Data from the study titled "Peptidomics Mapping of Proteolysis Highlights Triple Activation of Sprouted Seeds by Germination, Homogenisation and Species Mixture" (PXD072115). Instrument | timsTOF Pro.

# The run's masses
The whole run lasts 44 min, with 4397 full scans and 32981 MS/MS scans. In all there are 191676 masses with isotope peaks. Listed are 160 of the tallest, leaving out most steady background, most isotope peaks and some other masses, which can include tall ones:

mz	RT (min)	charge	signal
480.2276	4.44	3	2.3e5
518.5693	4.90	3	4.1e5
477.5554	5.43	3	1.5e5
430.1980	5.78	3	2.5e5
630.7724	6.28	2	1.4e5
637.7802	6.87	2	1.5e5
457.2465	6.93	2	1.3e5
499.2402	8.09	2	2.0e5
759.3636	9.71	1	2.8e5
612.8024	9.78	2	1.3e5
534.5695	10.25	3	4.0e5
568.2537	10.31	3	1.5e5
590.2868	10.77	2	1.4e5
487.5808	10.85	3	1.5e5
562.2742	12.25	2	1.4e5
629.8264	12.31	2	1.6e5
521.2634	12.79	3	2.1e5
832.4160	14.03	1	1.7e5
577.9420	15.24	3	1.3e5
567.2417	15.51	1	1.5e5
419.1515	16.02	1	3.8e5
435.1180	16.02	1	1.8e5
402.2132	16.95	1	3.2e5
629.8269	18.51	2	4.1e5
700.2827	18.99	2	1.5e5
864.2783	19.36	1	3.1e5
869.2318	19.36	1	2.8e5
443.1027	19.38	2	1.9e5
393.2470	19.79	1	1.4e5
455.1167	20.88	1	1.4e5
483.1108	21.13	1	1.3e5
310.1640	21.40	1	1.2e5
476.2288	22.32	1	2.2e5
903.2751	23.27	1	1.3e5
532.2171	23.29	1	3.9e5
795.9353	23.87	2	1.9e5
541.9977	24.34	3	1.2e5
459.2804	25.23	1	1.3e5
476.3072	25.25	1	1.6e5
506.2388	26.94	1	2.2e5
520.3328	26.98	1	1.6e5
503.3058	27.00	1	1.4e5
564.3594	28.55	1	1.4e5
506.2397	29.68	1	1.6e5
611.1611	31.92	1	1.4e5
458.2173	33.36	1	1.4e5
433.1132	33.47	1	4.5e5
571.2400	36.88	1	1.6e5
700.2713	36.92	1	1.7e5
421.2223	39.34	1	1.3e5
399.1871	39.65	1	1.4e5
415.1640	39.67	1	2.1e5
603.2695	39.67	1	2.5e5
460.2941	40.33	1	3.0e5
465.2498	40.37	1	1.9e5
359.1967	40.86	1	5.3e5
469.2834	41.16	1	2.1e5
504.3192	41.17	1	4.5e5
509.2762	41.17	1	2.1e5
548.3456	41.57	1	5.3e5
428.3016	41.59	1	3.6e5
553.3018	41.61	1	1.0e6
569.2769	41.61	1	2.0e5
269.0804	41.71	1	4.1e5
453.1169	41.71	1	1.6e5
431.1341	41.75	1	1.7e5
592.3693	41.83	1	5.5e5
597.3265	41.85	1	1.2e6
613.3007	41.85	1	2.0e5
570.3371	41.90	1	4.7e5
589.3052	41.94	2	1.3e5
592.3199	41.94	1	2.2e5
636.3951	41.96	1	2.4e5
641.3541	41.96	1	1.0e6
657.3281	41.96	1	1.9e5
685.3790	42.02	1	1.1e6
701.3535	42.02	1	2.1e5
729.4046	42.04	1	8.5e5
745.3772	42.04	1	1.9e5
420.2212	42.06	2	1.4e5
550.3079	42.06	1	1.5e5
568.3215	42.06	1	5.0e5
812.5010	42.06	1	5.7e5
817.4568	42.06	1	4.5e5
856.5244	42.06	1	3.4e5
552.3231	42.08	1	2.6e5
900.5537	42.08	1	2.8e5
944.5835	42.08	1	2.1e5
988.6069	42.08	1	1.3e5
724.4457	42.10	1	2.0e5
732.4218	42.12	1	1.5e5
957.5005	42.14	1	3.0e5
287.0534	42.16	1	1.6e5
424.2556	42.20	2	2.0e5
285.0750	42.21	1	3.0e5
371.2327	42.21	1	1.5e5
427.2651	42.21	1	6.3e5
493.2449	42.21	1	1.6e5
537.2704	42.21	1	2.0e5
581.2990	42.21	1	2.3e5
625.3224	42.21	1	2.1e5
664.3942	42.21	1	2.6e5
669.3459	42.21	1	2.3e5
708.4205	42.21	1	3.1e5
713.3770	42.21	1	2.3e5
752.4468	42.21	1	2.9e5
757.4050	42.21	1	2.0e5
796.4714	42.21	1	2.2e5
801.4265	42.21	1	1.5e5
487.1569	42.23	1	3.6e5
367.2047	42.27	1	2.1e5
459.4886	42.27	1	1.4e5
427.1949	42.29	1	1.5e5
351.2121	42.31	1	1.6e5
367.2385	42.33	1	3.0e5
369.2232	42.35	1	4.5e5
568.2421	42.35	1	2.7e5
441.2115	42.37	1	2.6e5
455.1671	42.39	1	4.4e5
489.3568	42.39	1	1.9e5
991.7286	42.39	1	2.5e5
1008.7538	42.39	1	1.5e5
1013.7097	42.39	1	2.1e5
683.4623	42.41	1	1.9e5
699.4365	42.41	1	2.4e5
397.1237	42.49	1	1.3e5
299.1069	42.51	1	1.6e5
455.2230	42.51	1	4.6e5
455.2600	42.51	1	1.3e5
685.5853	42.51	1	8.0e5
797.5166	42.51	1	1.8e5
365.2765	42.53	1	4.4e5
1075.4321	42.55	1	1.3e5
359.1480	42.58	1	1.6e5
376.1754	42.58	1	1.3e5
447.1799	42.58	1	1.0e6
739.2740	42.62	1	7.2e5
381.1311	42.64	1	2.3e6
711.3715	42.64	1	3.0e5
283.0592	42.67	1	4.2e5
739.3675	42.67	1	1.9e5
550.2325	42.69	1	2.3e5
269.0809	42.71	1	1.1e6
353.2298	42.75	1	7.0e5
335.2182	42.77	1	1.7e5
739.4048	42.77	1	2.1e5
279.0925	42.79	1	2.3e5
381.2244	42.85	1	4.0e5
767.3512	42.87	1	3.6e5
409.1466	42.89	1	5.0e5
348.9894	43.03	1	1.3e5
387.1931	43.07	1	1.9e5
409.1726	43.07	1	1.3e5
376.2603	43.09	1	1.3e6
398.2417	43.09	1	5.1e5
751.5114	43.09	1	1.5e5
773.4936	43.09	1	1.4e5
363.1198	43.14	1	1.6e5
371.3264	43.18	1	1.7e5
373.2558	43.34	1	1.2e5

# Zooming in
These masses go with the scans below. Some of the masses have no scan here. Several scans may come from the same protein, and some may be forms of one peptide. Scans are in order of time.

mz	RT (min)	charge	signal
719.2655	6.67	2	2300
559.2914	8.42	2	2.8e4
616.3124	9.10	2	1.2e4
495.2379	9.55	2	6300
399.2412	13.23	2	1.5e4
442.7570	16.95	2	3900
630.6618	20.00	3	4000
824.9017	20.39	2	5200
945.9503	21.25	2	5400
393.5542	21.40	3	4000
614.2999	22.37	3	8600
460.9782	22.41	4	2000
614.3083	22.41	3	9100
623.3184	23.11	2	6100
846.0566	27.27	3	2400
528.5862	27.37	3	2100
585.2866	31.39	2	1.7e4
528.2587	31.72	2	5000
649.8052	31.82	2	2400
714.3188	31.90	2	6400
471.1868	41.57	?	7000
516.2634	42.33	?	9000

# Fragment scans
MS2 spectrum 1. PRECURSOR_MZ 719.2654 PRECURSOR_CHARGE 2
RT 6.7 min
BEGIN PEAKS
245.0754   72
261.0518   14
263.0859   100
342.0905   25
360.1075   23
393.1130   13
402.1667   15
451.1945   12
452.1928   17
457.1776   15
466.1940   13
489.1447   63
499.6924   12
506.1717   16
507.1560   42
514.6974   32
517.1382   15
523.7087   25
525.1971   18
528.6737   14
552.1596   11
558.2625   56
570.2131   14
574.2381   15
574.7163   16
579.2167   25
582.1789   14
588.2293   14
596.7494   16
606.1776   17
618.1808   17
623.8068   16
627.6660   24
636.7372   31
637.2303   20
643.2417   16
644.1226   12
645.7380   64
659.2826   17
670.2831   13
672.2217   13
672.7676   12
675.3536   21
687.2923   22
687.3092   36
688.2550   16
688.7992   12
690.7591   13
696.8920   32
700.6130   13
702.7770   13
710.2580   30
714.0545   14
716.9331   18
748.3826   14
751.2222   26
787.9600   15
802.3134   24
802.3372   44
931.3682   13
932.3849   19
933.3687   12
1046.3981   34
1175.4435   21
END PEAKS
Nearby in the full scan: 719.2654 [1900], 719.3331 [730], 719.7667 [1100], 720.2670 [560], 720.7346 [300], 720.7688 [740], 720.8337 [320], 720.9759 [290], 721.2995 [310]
Top candidate: GSRQEEDEDEDE - 99%
From: Legumin (leg3, Q9SMJ4) (or a close relative)
Identified fragments:
245.0754 → y2-H2O
263.0859 → y2
457.1776 → b8-H2O^2+
466.1940 → b8^2+
489.1447 → y4-H2O
507.1560 → y4
514.6974 → b9-H2O^2+
523.7087 → b9^2+
558.2625 → b5
579.2167 → b10-H2O^2+
588.2293 → b10^2+
618.1808 → y5-H2O
636.7372 → b11-H2O^2+
637.2303 → b11-NH3^2+
645.7380 → b11^2+
670.2831 → b6-NH3
687.3092 → b6
690.7591 → y11^2+
710.2580 → precursor-H2O^2+
751.2222 → y6
802.3372 → b7
931.3682 → b8
1046.3981 → b9
1175.4435 → b10

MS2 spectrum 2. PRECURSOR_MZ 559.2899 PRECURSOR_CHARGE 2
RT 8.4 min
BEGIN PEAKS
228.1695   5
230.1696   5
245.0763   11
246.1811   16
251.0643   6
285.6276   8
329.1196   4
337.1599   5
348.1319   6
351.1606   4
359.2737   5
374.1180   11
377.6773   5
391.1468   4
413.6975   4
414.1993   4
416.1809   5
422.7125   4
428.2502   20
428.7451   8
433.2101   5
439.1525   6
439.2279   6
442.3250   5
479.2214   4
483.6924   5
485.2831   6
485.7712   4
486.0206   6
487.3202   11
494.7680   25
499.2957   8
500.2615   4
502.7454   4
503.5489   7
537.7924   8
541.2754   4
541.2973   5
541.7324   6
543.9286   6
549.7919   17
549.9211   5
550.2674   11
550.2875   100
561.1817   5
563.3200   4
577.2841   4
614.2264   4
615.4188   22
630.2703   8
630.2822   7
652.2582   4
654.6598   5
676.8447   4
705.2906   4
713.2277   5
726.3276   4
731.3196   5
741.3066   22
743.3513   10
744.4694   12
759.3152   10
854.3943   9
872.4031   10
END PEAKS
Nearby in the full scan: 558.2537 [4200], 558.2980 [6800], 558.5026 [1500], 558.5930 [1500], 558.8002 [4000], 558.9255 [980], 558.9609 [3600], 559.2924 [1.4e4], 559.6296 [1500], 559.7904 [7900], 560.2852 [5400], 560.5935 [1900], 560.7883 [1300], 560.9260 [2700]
Top candidate: EDEEKGAIVK - 99%
From: Legumin (leg3, Q9SMJ4) (or a close relative)
Identified fragments:
228.1695 → y2-H2O
245.0763 → b2
246.1811 → y2
374.1180 → b3
428.2502 → y8-H2O^2+
428.7451 → y8-NH3^2+
487.3202 → y5
494.7680 → y9^2+
550.2875 → precursor-H2O^2+
614.2264 → b5-NH3
615.4188 → y6
731.3196 → a7
741.3066 → b7-H2O
744.4694 → y7
759.3152 → b7
854.3943 → b8-H2O
872.4031 → b8

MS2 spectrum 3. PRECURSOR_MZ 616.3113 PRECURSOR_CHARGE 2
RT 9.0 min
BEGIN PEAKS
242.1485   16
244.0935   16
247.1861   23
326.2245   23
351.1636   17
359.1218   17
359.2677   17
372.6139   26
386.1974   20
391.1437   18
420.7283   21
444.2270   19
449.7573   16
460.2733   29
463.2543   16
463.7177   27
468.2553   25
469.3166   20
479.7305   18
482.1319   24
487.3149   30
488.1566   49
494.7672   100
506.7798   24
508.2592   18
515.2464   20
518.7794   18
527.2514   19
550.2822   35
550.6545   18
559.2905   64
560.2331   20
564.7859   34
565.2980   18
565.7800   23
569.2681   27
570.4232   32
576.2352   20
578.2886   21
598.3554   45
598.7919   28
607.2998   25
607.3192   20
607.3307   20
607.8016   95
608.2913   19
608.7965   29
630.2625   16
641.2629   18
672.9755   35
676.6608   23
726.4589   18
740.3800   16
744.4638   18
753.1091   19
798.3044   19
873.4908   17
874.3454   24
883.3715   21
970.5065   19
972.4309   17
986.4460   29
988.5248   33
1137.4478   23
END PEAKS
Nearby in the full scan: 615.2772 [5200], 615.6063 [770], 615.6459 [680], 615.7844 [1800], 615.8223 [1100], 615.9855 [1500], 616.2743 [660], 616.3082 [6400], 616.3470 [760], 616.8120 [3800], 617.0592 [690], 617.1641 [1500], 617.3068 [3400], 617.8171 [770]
Compared with scan 2, the neutral mass is about 114.04 Da heavier. Recurring here: scan 2's y5, y7 and y9^2+. Shifted by that mass: that scan's b2 to 359.1218 (b3 here), b3 to 488.1566 (b4 here), b8 to 986.4460 (b9 here).
Top candidate: NEDEEKGAIVK - 99%
From: Legumin (leg3, Q9SMJ4) (or a close relative)
Identified fragments:
242.1485 → internal GAI
244.0935 → b2
359.1218 → b3
359.2677 → y3
487.3149 → y5
488.1566 → b4
494.7672 → y9^2+
550.2822 → y10-H2O^2+
559.2905 → y10^2+
607.2998 → precursor-H2O^2+
607.8016 → precursor-NH3^2+
726.4589 → y7-H2O
744.4638 → y7
873.4908 → y8
970.5065 → y9-H2O
986.4460 → b9
988.5248 → y9

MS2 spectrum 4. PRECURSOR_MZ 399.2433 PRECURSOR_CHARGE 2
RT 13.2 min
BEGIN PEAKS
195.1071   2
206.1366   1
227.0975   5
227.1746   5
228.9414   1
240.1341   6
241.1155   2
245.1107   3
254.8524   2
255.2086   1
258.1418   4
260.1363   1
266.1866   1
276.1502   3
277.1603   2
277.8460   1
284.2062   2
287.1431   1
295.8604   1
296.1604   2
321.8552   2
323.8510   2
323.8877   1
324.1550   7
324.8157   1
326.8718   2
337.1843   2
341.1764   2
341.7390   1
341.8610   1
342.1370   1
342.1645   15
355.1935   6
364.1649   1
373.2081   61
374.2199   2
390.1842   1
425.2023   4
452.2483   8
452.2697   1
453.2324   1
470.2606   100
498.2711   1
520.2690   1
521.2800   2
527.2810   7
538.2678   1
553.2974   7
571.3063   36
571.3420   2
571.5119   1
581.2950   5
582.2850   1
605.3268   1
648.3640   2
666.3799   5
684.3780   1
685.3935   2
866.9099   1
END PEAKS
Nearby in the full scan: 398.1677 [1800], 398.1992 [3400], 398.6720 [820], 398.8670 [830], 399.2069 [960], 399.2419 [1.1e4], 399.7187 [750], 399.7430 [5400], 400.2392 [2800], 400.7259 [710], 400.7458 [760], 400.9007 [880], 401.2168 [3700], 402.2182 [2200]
Top candidate: IITPPEK - 99%
From: a variant or close relative of Legumin (leg3, Q9SMJ4)
Identified fragments:
227.1746 → b2
258.1418 → y2-H2O
276.1502 → y2
296.1604 → internal TPP
324.1550 → internal PPE
355.1935 → y3-H2O
373.2081 → y3
425.2023 → internal TPPE
452.2483 → y4-H2O
453.2324 → y4-NH3
470.2606 → y4
553.2974 → y5-H2O
571.3063 → y5
666.3799 → y6-H2O

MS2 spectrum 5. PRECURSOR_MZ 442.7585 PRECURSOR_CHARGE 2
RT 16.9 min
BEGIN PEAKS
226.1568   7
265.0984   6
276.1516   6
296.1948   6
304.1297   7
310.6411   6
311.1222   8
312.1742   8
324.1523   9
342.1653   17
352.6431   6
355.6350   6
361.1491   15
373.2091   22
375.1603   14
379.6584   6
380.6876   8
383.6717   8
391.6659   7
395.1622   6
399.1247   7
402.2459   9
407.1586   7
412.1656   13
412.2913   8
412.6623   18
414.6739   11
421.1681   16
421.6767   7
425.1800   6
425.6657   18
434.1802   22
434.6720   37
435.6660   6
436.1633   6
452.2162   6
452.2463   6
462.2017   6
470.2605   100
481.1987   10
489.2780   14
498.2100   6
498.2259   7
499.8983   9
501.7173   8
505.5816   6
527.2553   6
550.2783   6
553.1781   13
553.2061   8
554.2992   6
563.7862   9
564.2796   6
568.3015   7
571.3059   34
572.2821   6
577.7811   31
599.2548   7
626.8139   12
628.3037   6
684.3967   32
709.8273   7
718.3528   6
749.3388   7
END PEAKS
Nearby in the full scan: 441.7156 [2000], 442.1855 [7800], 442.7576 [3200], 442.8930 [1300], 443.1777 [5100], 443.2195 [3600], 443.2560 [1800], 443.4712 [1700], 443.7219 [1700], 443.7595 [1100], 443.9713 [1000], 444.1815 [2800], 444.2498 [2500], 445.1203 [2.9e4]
Compared with scan 4, this peptide measures about 87.03 Da heavier. Shared peaks include scan 4's y2, y3, y4 and y5.
Top candidate: SIITPPEK - 99%
From: a variant or close relative of Legumin (leg3, Q9SMJ4)
Identified fragments:
276.1516 → y2
296.1948 → b3-H2O
324.1523 → internal PPE
373.2091 → y3
452.2463 → y4-H2O
470.2605 → y4
571.3059 → y5
684.3967 → y6

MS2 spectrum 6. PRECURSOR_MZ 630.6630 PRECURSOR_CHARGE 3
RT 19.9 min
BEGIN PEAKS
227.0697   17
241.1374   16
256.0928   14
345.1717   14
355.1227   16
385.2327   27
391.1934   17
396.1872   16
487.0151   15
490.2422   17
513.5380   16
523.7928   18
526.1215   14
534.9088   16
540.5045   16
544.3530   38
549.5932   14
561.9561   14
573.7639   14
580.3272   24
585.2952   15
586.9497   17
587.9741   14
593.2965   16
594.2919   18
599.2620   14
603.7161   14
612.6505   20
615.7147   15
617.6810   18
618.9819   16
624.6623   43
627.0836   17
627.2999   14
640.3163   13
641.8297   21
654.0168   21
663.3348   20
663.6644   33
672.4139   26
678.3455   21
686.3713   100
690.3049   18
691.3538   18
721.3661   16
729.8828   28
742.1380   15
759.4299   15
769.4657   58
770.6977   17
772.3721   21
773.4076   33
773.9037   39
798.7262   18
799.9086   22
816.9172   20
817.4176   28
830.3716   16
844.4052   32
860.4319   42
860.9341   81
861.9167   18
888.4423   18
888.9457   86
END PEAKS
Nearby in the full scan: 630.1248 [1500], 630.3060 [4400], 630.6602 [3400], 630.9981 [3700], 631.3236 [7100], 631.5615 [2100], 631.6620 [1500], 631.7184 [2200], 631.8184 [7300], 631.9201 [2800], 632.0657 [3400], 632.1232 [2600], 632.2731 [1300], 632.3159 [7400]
Top candidate: IGSSSSPDIYNPQAGRIK - 99%
From: Legumin (leg3, Q9SMJ4)
Identified fragments:
345.1717 → b4
385.2327 → y7^2+
391.1934 → internal IYN
523.7928 → y9^2+
544.3530 → y5
580.3272 → y10^2+
624.6623 → precursor-H2O^3+
672.4139 → y6
686.3713 → y12^2+
721.3661 → y13-NH3^2+
729.8828 → y13^2+
769.4657 → y7
773.4076 → y14^2+
773.9037 → y14^2+ 13C
816.9172 → y15^2+
817.4176 → y15^2+ 13C
844.4052 → b9
860.4319 → y16^2+
860.9341 → y16^2+ 13C
888.9457 → y17^2+

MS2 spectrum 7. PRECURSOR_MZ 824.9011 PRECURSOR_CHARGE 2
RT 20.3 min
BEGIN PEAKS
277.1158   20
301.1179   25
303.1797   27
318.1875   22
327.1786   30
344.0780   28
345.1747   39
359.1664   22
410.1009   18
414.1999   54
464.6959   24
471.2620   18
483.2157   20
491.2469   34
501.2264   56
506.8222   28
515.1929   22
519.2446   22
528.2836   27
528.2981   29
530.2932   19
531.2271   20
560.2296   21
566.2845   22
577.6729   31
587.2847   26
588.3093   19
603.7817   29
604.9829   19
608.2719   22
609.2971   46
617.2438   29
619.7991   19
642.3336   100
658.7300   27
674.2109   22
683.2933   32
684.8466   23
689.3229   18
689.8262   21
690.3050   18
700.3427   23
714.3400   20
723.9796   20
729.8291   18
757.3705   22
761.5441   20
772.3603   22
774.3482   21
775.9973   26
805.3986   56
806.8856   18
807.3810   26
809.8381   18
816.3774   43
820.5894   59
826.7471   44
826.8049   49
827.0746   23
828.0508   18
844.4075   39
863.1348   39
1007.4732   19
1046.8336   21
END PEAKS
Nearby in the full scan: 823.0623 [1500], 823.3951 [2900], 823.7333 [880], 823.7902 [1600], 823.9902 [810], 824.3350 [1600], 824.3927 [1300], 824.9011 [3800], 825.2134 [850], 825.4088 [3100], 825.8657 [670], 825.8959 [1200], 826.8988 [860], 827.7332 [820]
Against scan 6, this peptide measures about 241.18 Da lighter. Shared peaks include scan 6's b4 and b9. Shifted by that mass, divided by the ion's charge: that scan's y5 to 303.1797 (y3 here), y7 to 528.2836 (y5 here), y13^2+ to 609.2971 (y11^2+ here).
Top candidate: IGSSSSPDIYNPQAGR - 90%
From: Legumin (leg3, Q9SMJ4)
Identified fragments:
303.1797 → y3
345.1747 → b4
414.1999 → b5-H2O
491.2469 → a6
501.2264 → b6-H2O
519.2446 → b6
528.2836 → y5
609.2971 → y11^2+
642.3336 → y6
805.3986 → y7
816.3774 → precursor-NH3^2+
844.4075 → b9
1007.4732 → b10

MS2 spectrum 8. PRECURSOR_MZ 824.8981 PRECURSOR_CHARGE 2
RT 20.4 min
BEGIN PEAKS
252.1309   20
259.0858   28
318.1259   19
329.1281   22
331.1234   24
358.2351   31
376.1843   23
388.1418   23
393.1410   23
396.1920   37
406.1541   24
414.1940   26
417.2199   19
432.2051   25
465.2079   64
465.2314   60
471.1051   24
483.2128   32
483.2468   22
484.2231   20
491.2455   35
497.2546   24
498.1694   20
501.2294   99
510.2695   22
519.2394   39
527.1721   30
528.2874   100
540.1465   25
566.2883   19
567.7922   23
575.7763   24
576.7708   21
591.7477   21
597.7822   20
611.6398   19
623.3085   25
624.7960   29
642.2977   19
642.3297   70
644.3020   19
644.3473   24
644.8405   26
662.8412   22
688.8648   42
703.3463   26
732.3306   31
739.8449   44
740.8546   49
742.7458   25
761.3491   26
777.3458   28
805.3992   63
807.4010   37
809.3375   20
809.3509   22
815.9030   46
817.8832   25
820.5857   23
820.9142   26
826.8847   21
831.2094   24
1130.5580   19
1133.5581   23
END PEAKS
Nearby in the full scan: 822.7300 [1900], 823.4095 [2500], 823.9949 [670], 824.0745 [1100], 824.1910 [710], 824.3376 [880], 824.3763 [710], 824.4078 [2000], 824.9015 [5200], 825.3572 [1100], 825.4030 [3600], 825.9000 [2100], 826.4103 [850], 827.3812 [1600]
The same precursor as scan 7 and at about the same time. The peaks in common include that scan's b6, y5, y6 and y7.
Top candidate: IGSSSSPDIYNPQAGR - 90%
From: Legumin (leg3, Q9SMJ4)
Identified fragments:
414.1940 → b5-H2O
432.2051 → b5
491.2455 → a6
501.2294 → b6-H2O
519.2394 → b6
528.2874 → y5
642.3297 → y6
644.3020 → y12-NH3^2+
739.8449 → y14^2+
805.3992 → y7
1130.5580 → y10

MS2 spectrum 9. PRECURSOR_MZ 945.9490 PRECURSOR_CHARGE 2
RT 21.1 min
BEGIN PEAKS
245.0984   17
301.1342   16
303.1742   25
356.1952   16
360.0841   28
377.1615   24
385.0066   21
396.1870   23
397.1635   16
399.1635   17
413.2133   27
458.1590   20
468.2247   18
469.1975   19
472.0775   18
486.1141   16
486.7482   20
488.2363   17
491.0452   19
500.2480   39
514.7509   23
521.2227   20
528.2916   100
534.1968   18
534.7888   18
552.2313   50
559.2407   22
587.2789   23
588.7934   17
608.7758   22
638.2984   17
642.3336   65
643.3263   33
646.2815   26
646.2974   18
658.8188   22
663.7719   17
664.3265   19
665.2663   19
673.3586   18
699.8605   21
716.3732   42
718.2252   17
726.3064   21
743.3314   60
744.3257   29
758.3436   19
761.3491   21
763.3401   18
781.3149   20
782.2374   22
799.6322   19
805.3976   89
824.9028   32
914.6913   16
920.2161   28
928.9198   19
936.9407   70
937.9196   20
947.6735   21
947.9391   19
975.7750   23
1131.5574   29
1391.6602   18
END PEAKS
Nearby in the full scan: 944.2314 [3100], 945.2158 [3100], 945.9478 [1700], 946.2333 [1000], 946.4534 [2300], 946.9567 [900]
Relative to scan 7, the neutral mass is about 242.10 Da heavier. The peaks in common include that scan's y3, y5, y6 and y7. Shifted by that mass: scan 7's b4 to 587.2789 (b6 here), b6 to 761.3491 (b8 here).
Top candidate: QNIGSSSSPDIYNPQAGR - 99%
From: Legumin (leg3, Q9SMJ4)
Identified fragments:
303.1742 → y3
356.1952 → b3
396.1870 → b4-NH3
413.2133 → b4
500.2480 → b5
528.2916 → y5
587.2789 → b6
642.3336 → y6
743.3314 → b8-H2O
744.3257 → b8-NH3
761.3491 → b8
805.3976 → y7
824.9028 → y16^2+
936.9407 → precursor-H2O^2+
1391.6602 → y13

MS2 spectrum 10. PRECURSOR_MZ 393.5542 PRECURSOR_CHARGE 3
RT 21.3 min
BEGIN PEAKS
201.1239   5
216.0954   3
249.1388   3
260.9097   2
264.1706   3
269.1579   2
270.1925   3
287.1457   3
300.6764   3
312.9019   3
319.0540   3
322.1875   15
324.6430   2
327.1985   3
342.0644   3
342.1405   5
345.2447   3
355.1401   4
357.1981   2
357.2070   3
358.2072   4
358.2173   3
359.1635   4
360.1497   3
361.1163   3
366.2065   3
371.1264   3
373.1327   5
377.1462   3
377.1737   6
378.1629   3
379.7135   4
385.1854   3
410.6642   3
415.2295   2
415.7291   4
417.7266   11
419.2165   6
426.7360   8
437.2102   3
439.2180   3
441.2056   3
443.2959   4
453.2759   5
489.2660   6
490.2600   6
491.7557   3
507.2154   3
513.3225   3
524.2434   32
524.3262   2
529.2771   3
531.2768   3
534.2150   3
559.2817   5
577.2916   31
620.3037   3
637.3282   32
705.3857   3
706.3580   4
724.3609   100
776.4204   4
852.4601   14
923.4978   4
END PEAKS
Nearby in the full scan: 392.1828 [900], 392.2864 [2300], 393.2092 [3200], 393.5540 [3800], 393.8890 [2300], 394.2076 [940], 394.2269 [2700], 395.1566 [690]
Top candidate: FAIAAKSLSDR - 99%
From: Legumin (leg3, Q9SMJ4)
Identified fragments:
359.1635 → y3-H2O
360.1497 → y3-NH3
377.1737 → y3
379.7135 → y7-H2O^2+
415.2295 → y8-H2O^2+
490.2600 → y4
559.2817 → y5-H2O
577.2916 → y5
705.3857 → y6
776.4204 → y7

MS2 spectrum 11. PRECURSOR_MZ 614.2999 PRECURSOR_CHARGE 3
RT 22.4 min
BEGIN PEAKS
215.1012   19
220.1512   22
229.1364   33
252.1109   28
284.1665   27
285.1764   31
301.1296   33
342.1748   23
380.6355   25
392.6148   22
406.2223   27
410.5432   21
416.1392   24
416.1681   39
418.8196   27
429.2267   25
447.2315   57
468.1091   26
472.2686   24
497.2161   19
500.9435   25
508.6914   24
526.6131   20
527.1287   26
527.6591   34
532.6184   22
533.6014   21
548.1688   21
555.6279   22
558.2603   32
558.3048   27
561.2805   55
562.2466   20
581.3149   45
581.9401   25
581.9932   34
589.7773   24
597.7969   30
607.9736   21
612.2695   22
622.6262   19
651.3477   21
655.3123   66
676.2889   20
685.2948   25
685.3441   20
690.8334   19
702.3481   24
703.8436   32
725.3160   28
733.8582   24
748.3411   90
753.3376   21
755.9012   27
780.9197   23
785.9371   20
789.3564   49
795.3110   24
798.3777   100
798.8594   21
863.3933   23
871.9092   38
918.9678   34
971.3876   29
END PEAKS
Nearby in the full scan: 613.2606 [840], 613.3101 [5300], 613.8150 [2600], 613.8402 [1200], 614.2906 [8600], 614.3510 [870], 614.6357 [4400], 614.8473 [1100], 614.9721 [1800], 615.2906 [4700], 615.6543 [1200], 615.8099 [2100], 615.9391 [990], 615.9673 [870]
Top candidate: VFVDADKDNYLNYHK - 99%
From: Caffeoyl-CoA O-methyltransferase 5-like (LOC101500474, A0A3Q7Y3A7)
Identified fragments:
229.1364 → b2-H2O
284.1665 → y2
429.2267 → y3-H2O
447.2315 → y3
561.2805 → y4
597.7969 → y9^2+
655.3123 → y10^2+
690.8334 → y11^2+
748.3411 → y12^2+
789.3564 → y13-NH3^2+

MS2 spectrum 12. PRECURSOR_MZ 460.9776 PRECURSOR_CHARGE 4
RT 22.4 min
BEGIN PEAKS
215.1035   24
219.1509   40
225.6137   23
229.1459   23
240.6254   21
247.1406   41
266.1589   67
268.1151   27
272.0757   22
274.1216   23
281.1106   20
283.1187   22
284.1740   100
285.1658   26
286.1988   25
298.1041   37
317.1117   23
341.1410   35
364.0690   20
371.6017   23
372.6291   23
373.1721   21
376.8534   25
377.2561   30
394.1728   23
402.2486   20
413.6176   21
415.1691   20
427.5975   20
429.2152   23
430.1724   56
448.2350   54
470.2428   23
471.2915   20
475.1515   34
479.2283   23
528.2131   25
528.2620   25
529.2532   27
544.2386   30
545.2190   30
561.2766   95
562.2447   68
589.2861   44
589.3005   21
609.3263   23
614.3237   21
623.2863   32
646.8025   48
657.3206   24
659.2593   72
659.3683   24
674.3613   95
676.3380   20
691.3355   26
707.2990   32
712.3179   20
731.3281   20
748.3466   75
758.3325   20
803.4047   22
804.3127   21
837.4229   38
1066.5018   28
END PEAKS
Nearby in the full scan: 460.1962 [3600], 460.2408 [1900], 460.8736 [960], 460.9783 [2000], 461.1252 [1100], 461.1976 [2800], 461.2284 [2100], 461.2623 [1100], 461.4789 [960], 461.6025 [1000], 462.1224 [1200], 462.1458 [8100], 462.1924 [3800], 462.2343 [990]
The same neutral mass as scan 11, in a different charge state and at about the same time. The peaks in common include scan 11's y2, y4 and y12^2+.
Top candidate: VFVDADKDNYLNYHK - 99%
From: Caffeoyl-CoA O-methyltransferase 5-like (LOC101500474, A0A3Q7Y3A7)
Identified fragments:
219.1509 → a2
247.1406 → b2
266.1589 → y2-H2O
284.1740 → y2
415.1691 → internal NYH
561.2766 → y4
589.2861 → y9-NH3^2+
646.8025 → y10-NH3^2+
674.3613 → y5
748.3466 → y12^2+
837.4229 → y6
1066.5018 → y8

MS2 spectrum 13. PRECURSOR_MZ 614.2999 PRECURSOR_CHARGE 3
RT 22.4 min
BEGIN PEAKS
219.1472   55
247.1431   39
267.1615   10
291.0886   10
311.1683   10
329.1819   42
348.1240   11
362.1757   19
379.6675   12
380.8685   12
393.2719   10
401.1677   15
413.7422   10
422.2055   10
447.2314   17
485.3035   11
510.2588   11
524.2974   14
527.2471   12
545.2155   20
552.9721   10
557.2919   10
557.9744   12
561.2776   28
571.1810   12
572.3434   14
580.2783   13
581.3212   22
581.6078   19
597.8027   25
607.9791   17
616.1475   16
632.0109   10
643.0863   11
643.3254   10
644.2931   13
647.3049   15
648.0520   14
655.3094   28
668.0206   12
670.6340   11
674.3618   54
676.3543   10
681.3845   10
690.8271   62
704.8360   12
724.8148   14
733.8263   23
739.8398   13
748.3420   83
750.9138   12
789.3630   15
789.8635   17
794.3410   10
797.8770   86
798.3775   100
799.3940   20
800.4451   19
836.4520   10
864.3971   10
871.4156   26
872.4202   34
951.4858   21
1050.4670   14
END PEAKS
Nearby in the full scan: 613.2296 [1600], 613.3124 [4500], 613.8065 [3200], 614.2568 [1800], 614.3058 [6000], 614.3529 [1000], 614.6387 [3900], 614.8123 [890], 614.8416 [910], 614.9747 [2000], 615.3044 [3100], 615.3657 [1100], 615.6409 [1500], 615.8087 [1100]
The same precursor as scan 11 and at about the same time. Recurring here: scan 11's y3, y4, y9^2+, y10^2+, y11^2+ and y12^2+.
Top candidate: VFVDADKDNYLNYHK - 99%
From: Caffeoyl-CoA O-methyltransferase 5-like (LOC101500474, A0A3Q7Y3A7)
Identified fragments:
219.1472 → a2
247.1431 → b2
401.1677 → internal VDAD
447.2314 → y3
561.2776 → y4
597.8027 → y9^2+
647.3049 → b6
655.3094 → y10^2+
674.3618 → y5
690.8271 → y11^2+
739.8398 → y12-NH3^2+
748.3420 → y12^2+
789.3630 → y13-NH3^2+
789.8635 → y13-NH3^2+ 13C
797.8770 → y13^2+
798.3775 → y13^2+ 13C
871.4156 → y14^2+
872.4202 → b8-H2O
951.4858 → y7

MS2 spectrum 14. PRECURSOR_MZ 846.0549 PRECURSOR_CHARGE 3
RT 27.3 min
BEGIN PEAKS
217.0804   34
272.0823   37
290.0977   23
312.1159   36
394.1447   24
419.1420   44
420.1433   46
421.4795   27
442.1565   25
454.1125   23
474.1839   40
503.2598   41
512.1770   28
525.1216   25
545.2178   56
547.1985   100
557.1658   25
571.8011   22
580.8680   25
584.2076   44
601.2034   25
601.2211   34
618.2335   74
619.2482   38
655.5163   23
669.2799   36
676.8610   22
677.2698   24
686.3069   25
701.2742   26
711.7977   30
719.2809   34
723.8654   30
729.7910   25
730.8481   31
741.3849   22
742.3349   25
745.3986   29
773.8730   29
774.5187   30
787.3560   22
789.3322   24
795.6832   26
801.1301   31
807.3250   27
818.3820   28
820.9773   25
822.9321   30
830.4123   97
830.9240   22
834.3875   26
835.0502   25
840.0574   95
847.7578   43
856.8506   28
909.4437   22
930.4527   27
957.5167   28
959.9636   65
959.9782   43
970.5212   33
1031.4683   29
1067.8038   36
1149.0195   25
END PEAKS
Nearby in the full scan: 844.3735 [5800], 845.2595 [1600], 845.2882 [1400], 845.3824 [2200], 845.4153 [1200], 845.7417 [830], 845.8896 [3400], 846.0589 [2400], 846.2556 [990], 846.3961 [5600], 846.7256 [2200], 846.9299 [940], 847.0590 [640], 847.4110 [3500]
Top candidate: SSDEQATSALSAMDGQDLNGRNIR - 90%
From: Glycine-rich RNA-binding protein (LOC101489434, A0A3Q7K7U6)
Identified fragments:
272.0823 → b3-H2O
290.0977 → b3
419.1420 → b4
547.1985 → b5
571.8011 → y10^2+
601.2034 → b6-NH3
618.2335 → b6
701.2742 → b7-H2O
719.2809 → b7
773.8730 → y14^2+
830.4123 → y15^2+
840.0574 → precursor-H2O^3+
909.4437 → y17^2+
957.5167 → y8
959.9782 → y18^2+

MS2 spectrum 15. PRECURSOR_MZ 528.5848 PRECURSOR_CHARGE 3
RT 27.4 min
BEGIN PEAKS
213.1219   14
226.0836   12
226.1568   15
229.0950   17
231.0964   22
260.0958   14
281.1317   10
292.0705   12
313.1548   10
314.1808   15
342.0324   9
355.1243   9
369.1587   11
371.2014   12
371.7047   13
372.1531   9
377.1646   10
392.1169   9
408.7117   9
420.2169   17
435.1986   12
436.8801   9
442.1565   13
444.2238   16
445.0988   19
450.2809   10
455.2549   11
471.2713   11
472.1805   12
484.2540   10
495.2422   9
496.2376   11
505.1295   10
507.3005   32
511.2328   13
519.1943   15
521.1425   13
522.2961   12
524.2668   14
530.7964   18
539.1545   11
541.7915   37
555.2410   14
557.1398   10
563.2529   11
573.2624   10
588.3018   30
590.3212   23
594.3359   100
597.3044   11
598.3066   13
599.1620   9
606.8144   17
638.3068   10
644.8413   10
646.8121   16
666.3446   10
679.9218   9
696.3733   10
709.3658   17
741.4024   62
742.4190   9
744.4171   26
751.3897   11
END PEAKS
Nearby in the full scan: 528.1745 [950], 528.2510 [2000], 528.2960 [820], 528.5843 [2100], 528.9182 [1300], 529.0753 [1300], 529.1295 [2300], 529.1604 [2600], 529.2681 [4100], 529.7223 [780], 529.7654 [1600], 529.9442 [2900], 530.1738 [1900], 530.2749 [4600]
Top candidate: EENEGGNIFSGFKR - 90%
From: Legumin (leg3, Q9SMJ4)
Identified fragments:
231.0964 → a2
355.1243 → b3-H2O
371.2014 → y6^2+
450.2809 → y3
507.3005 → y4
541.7915 → y10^2+
594.3359 → y5
597.3044 → y11-H2O^2+
741.4024 → y6

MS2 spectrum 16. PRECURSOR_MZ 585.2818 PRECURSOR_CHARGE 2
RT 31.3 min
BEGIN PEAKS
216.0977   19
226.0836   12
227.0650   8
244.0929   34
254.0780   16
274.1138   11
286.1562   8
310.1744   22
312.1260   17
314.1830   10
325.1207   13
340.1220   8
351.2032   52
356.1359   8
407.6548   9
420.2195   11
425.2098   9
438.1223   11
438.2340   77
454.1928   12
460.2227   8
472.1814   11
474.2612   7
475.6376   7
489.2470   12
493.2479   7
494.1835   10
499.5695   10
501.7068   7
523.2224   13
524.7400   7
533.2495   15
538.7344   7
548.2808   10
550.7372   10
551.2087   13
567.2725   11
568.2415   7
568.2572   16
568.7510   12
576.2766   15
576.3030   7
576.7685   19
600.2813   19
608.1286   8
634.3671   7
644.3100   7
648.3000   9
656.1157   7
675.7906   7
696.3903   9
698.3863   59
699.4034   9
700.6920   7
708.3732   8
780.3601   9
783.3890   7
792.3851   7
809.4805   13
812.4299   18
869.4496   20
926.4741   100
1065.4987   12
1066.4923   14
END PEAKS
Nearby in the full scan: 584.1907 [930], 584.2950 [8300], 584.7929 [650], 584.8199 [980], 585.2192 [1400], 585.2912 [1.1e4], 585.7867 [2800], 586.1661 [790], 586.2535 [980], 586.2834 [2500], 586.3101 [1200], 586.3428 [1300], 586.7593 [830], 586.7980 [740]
Top candidate: NEGGNIFSGFK - 99%
From: Legumin (leg3, Q9SMJ4)
Identified fragments:
216.0977 → a2
226.0836 → b2-H2O
227.0650 → b2-NH3
244.0929 → b2
340.1220 → b4-H2O
351.2032 → y3
420.2195 → y4-H2O
438.2340 → y4
472.1814 → b5
568.2415 → b6-NH3
576.2766 → precursor-H2O^2+
576.7685 → precursor-NH3^2+
698.3863 → y6
812.4299 → y7
869.4496 → y8
926.4741 → y9

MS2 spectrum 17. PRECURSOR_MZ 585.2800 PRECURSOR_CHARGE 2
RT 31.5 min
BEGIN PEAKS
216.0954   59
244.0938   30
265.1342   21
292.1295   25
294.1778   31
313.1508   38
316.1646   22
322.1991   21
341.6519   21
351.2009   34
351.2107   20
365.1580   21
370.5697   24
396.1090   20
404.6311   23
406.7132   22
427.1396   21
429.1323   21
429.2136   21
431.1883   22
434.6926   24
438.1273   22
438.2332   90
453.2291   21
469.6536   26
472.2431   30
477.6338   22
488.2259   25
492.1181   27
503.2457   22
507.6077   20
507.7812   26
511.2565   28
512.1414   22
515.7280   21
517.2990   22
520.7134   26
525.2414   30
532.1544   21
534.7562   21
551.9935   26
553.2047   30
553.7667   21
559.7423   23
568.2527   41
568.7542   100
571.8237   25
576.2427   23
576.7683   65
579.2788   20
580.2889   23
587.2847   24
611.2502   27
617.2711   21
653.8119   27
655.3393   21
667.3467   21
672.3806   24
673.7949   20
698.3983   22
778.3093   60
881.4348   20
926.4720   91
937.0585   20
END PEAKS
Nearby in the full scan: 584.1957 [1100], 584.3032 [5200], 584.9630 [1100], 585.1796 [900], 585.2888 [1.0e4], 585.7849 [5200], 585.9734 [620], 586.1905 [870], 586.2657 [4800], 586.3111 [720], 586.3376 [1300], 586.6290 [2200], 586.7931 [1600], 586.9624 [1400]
The same precursor as scan 16 and at about the same time. Shared peaks include that scan's b2, y3, y4, y6 and y9.
Top candidate: NEGGNIFSGFK - 99%
From: Legumin (leg3, Q9SMJ4)
Identified fragments:
216.0954 → a2
244.0938 → b2
292.1295 → internal FSG
294.1778 → y2
351.2009 → y3
406.7132 → y7^2+
438.2332 → y4
576.7683 → precursor-NH3^2+
698.3983 → y6
926.4720 → y9

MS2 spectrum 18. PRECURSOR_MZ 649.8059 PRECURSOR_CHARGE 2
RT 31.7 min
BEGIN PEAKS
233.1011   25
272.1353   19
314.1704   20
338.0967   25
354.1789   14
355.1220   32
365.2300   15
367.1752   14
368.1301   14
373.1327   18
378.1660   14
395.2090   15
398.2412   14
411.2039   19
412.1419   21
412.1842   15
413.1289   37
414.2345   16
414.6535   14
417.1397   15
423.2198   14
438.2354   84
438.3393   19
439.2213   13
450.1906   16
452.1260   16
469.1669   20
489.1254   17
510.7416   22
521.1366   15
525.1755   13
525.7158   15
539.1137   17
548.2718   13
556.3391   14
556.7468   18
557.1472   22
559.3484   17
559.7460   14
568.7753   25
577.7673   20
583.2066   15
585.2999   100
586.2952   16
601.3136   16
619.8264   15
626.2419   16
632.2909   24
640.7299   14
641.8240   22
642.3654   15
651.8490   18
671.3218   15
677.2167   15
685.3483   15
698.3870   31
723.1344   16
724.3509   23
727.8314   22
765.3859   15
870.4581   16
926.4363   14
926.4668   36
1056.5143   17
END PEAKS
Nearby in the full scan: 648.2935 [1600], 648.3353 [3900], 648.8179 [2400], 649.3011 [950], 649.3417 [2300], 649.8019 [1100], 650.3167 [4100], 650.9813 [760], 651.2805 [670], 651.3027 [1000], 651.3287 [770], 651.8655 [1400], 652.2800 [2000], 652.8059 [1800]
Against scan 16, this peptide measures about 129.05 Da heavier. Shared peaks include scan 16's y4, y6 and y9. Moved by the same mass: that scan's b2 to 373.1327 (b3 here).
Top candidate: ENEGGNIFSGFK - 90%
From: Legumin (leg3, Q9SMJ4)
Identified fragments:
355.1220 → b3-H2O
373.1327 → b3
412.1419 → b4-H2O
413.1289 → b4-NH3
438.2354 → y4
469.1669 → b5-H2O
583.2066 → b6-H2O
585.2999 → y5
698.3870 → y6
926.4668 → y9

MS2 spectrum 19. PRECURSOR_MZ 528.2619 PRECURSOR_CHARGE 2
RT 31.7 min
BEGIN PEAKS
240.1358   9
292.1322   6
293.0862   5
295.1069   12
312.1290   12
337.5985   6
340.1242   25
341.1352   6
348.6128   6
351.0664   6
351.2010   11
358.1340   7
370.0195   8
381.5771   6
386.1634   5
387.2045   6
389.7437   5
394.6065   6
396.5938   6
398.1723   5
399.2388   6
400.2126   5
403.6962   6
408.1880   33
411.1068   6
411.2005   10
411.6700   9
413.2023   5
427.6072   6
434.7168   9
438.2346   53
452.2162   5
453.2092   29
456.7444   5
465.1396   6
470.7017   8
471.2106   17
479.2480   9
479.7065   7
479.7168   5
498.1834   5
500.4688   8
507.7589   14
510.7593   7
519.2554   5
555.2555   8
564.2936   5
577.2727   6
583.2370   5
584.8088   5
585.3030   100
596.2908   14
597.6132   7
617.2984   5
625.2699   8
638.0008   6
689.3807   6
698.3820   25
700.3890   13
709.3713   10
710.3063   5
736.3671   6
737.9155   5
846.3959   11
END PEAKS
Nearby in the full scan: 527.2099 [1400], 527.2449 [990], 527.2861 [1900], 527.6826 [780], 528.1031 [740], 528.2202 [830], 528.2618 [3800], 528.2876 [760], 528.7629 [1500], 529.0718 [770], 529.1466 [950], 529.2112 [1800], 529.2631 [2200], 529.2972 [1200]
Against scan 17, this peptide measures about 114.04 Da lighter. The peaks in common include that scan's y3, y4 and y6.
Top candidate: EGGNIFSGFK - 90%
From: Legumin (leg3, Q9SMJ4)
Identified fragments:
340.1242 → b4-H2O
351.2010 → y3
358.1340 → b4
438.2346 → y4
453.2092 → b5-H2O
471.2106 → b5
519.2554 → precursor-H2O^2+
585.3030 → y5
698.3820 → y6

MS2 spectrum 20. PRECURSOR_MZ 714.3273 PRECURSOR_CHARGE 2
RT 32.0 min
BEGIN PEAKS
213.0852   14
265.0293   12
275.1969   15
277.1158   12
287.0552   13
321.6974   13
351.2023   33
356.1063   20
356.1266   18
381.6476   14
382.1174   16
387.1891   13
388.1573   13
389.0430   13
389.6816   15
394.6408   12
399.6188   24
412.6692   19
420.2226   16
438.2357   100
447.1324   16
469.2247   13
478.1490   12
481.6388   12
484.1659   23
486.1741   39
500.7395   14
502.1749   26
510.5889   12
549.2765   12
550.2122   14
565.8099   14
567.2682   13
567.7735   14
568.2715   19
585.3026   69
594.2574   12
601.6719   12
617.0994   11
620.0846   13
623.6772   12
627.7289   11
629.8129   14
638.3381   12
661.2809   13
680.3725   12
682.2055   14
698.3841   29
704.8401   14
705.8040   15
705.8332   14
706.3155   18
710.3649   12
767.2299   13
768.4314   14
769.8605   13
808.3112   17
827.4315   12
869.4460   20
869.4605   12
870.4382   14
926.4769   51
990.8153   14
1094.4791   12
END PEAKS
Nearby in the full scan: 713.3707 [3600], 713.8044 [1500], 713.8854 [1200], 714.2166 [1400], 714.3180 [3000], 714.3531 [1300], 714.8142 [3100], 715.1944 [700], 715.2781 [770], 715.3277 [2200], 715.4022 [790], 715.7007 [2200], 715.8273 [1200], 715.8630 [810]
Against scan 18, the neutral mass is about 129.04 Da heavier. Recurring here: that scan's y4, y5, y6 and y9. Shifted by that mass: that scan's b3 to 502.1749 (b4 here).
Top candidate: EENEGGNIFSGFK - 99%
From: Legumin (leg3, Q9SMJ4)
Identified fragments:
351.2023 → y3
356.1063 → b3-NH3
420.2226 → y4-H2O
438.2357 → y4
484.1659 → b4-H2O
502.1749 → b4
568.2715 → y5-NH3
585.3026 → y5
680.3725 → y6-H2O
698.3841 → y6
705.8040 → precursor-NH3^2+
869.4460 → y8
926.4769 → y9

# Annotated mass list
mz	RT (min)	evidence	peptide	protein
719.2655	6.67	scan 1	GSRQEEDEDEDE	leg3 (or a close relative)
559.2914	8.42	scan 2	EDEEKGAIVK	leg3 (or a close relative)
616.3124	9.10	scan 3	NEDEEKGAIVK	leg3 (or a close relative)
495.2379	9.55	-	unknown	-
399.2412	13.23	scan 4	IITPPEK	a variant or close relative of leg3
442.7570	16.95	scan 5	SIITPPEK	a variant or close relative of leg3
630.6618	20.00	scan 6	IGSSSSPDIYNPQAGRIK	leg3
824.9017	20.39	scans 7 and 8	IGSSSSPDIYNPQAGR	leg3
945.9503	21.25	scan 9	QNIGSSSSPDIYNPQAGR	leg3
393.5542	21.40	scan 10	FAIAAKSLSDR	leg3
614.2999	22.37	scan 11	VFVDADKDNYLNYHK	Caffeoyl-CoA O-methyltransferase 5-like (A0A3Q7Y3A7)
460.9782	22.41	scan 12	VFVDADKDNYLNYHK	Caffeoyl-CoA O-methyltransferase 5-like (A0A3Q7Y3A7)
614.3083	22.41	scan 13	VFVDADKDNYLNYHK	Caffeoyl-CoA O-methyltransferase 5-like (A0A3Q7Y3A7)
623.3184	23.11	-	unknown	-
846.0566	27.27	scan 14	SSDEQATSALSAMDGQDLNGRNIR	Glycine-rich RNA-binding protein (A0A3Q7K7U6)
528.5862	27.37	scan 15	EENEGGNIFSGFKR	leg3
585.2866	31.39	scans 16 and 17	NEGGNIFSGFK	leg3
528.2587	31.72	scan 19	EGGNIFSGFK	leg3
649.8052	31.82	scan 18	ENEGGNIFSGFK	leg3
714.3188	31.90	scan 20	EENEGGNIFSGFK	leg3
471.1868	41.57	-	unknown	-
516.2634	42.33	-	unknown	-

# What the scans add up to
- Scans 1, 2, 3, 4, 5, 6, 7, 8, 9, 10, 15, 16, 17, 18, 19 and 20: 14 peptides of Legumin (leg3, Q9SMJ4) or of its close relatives.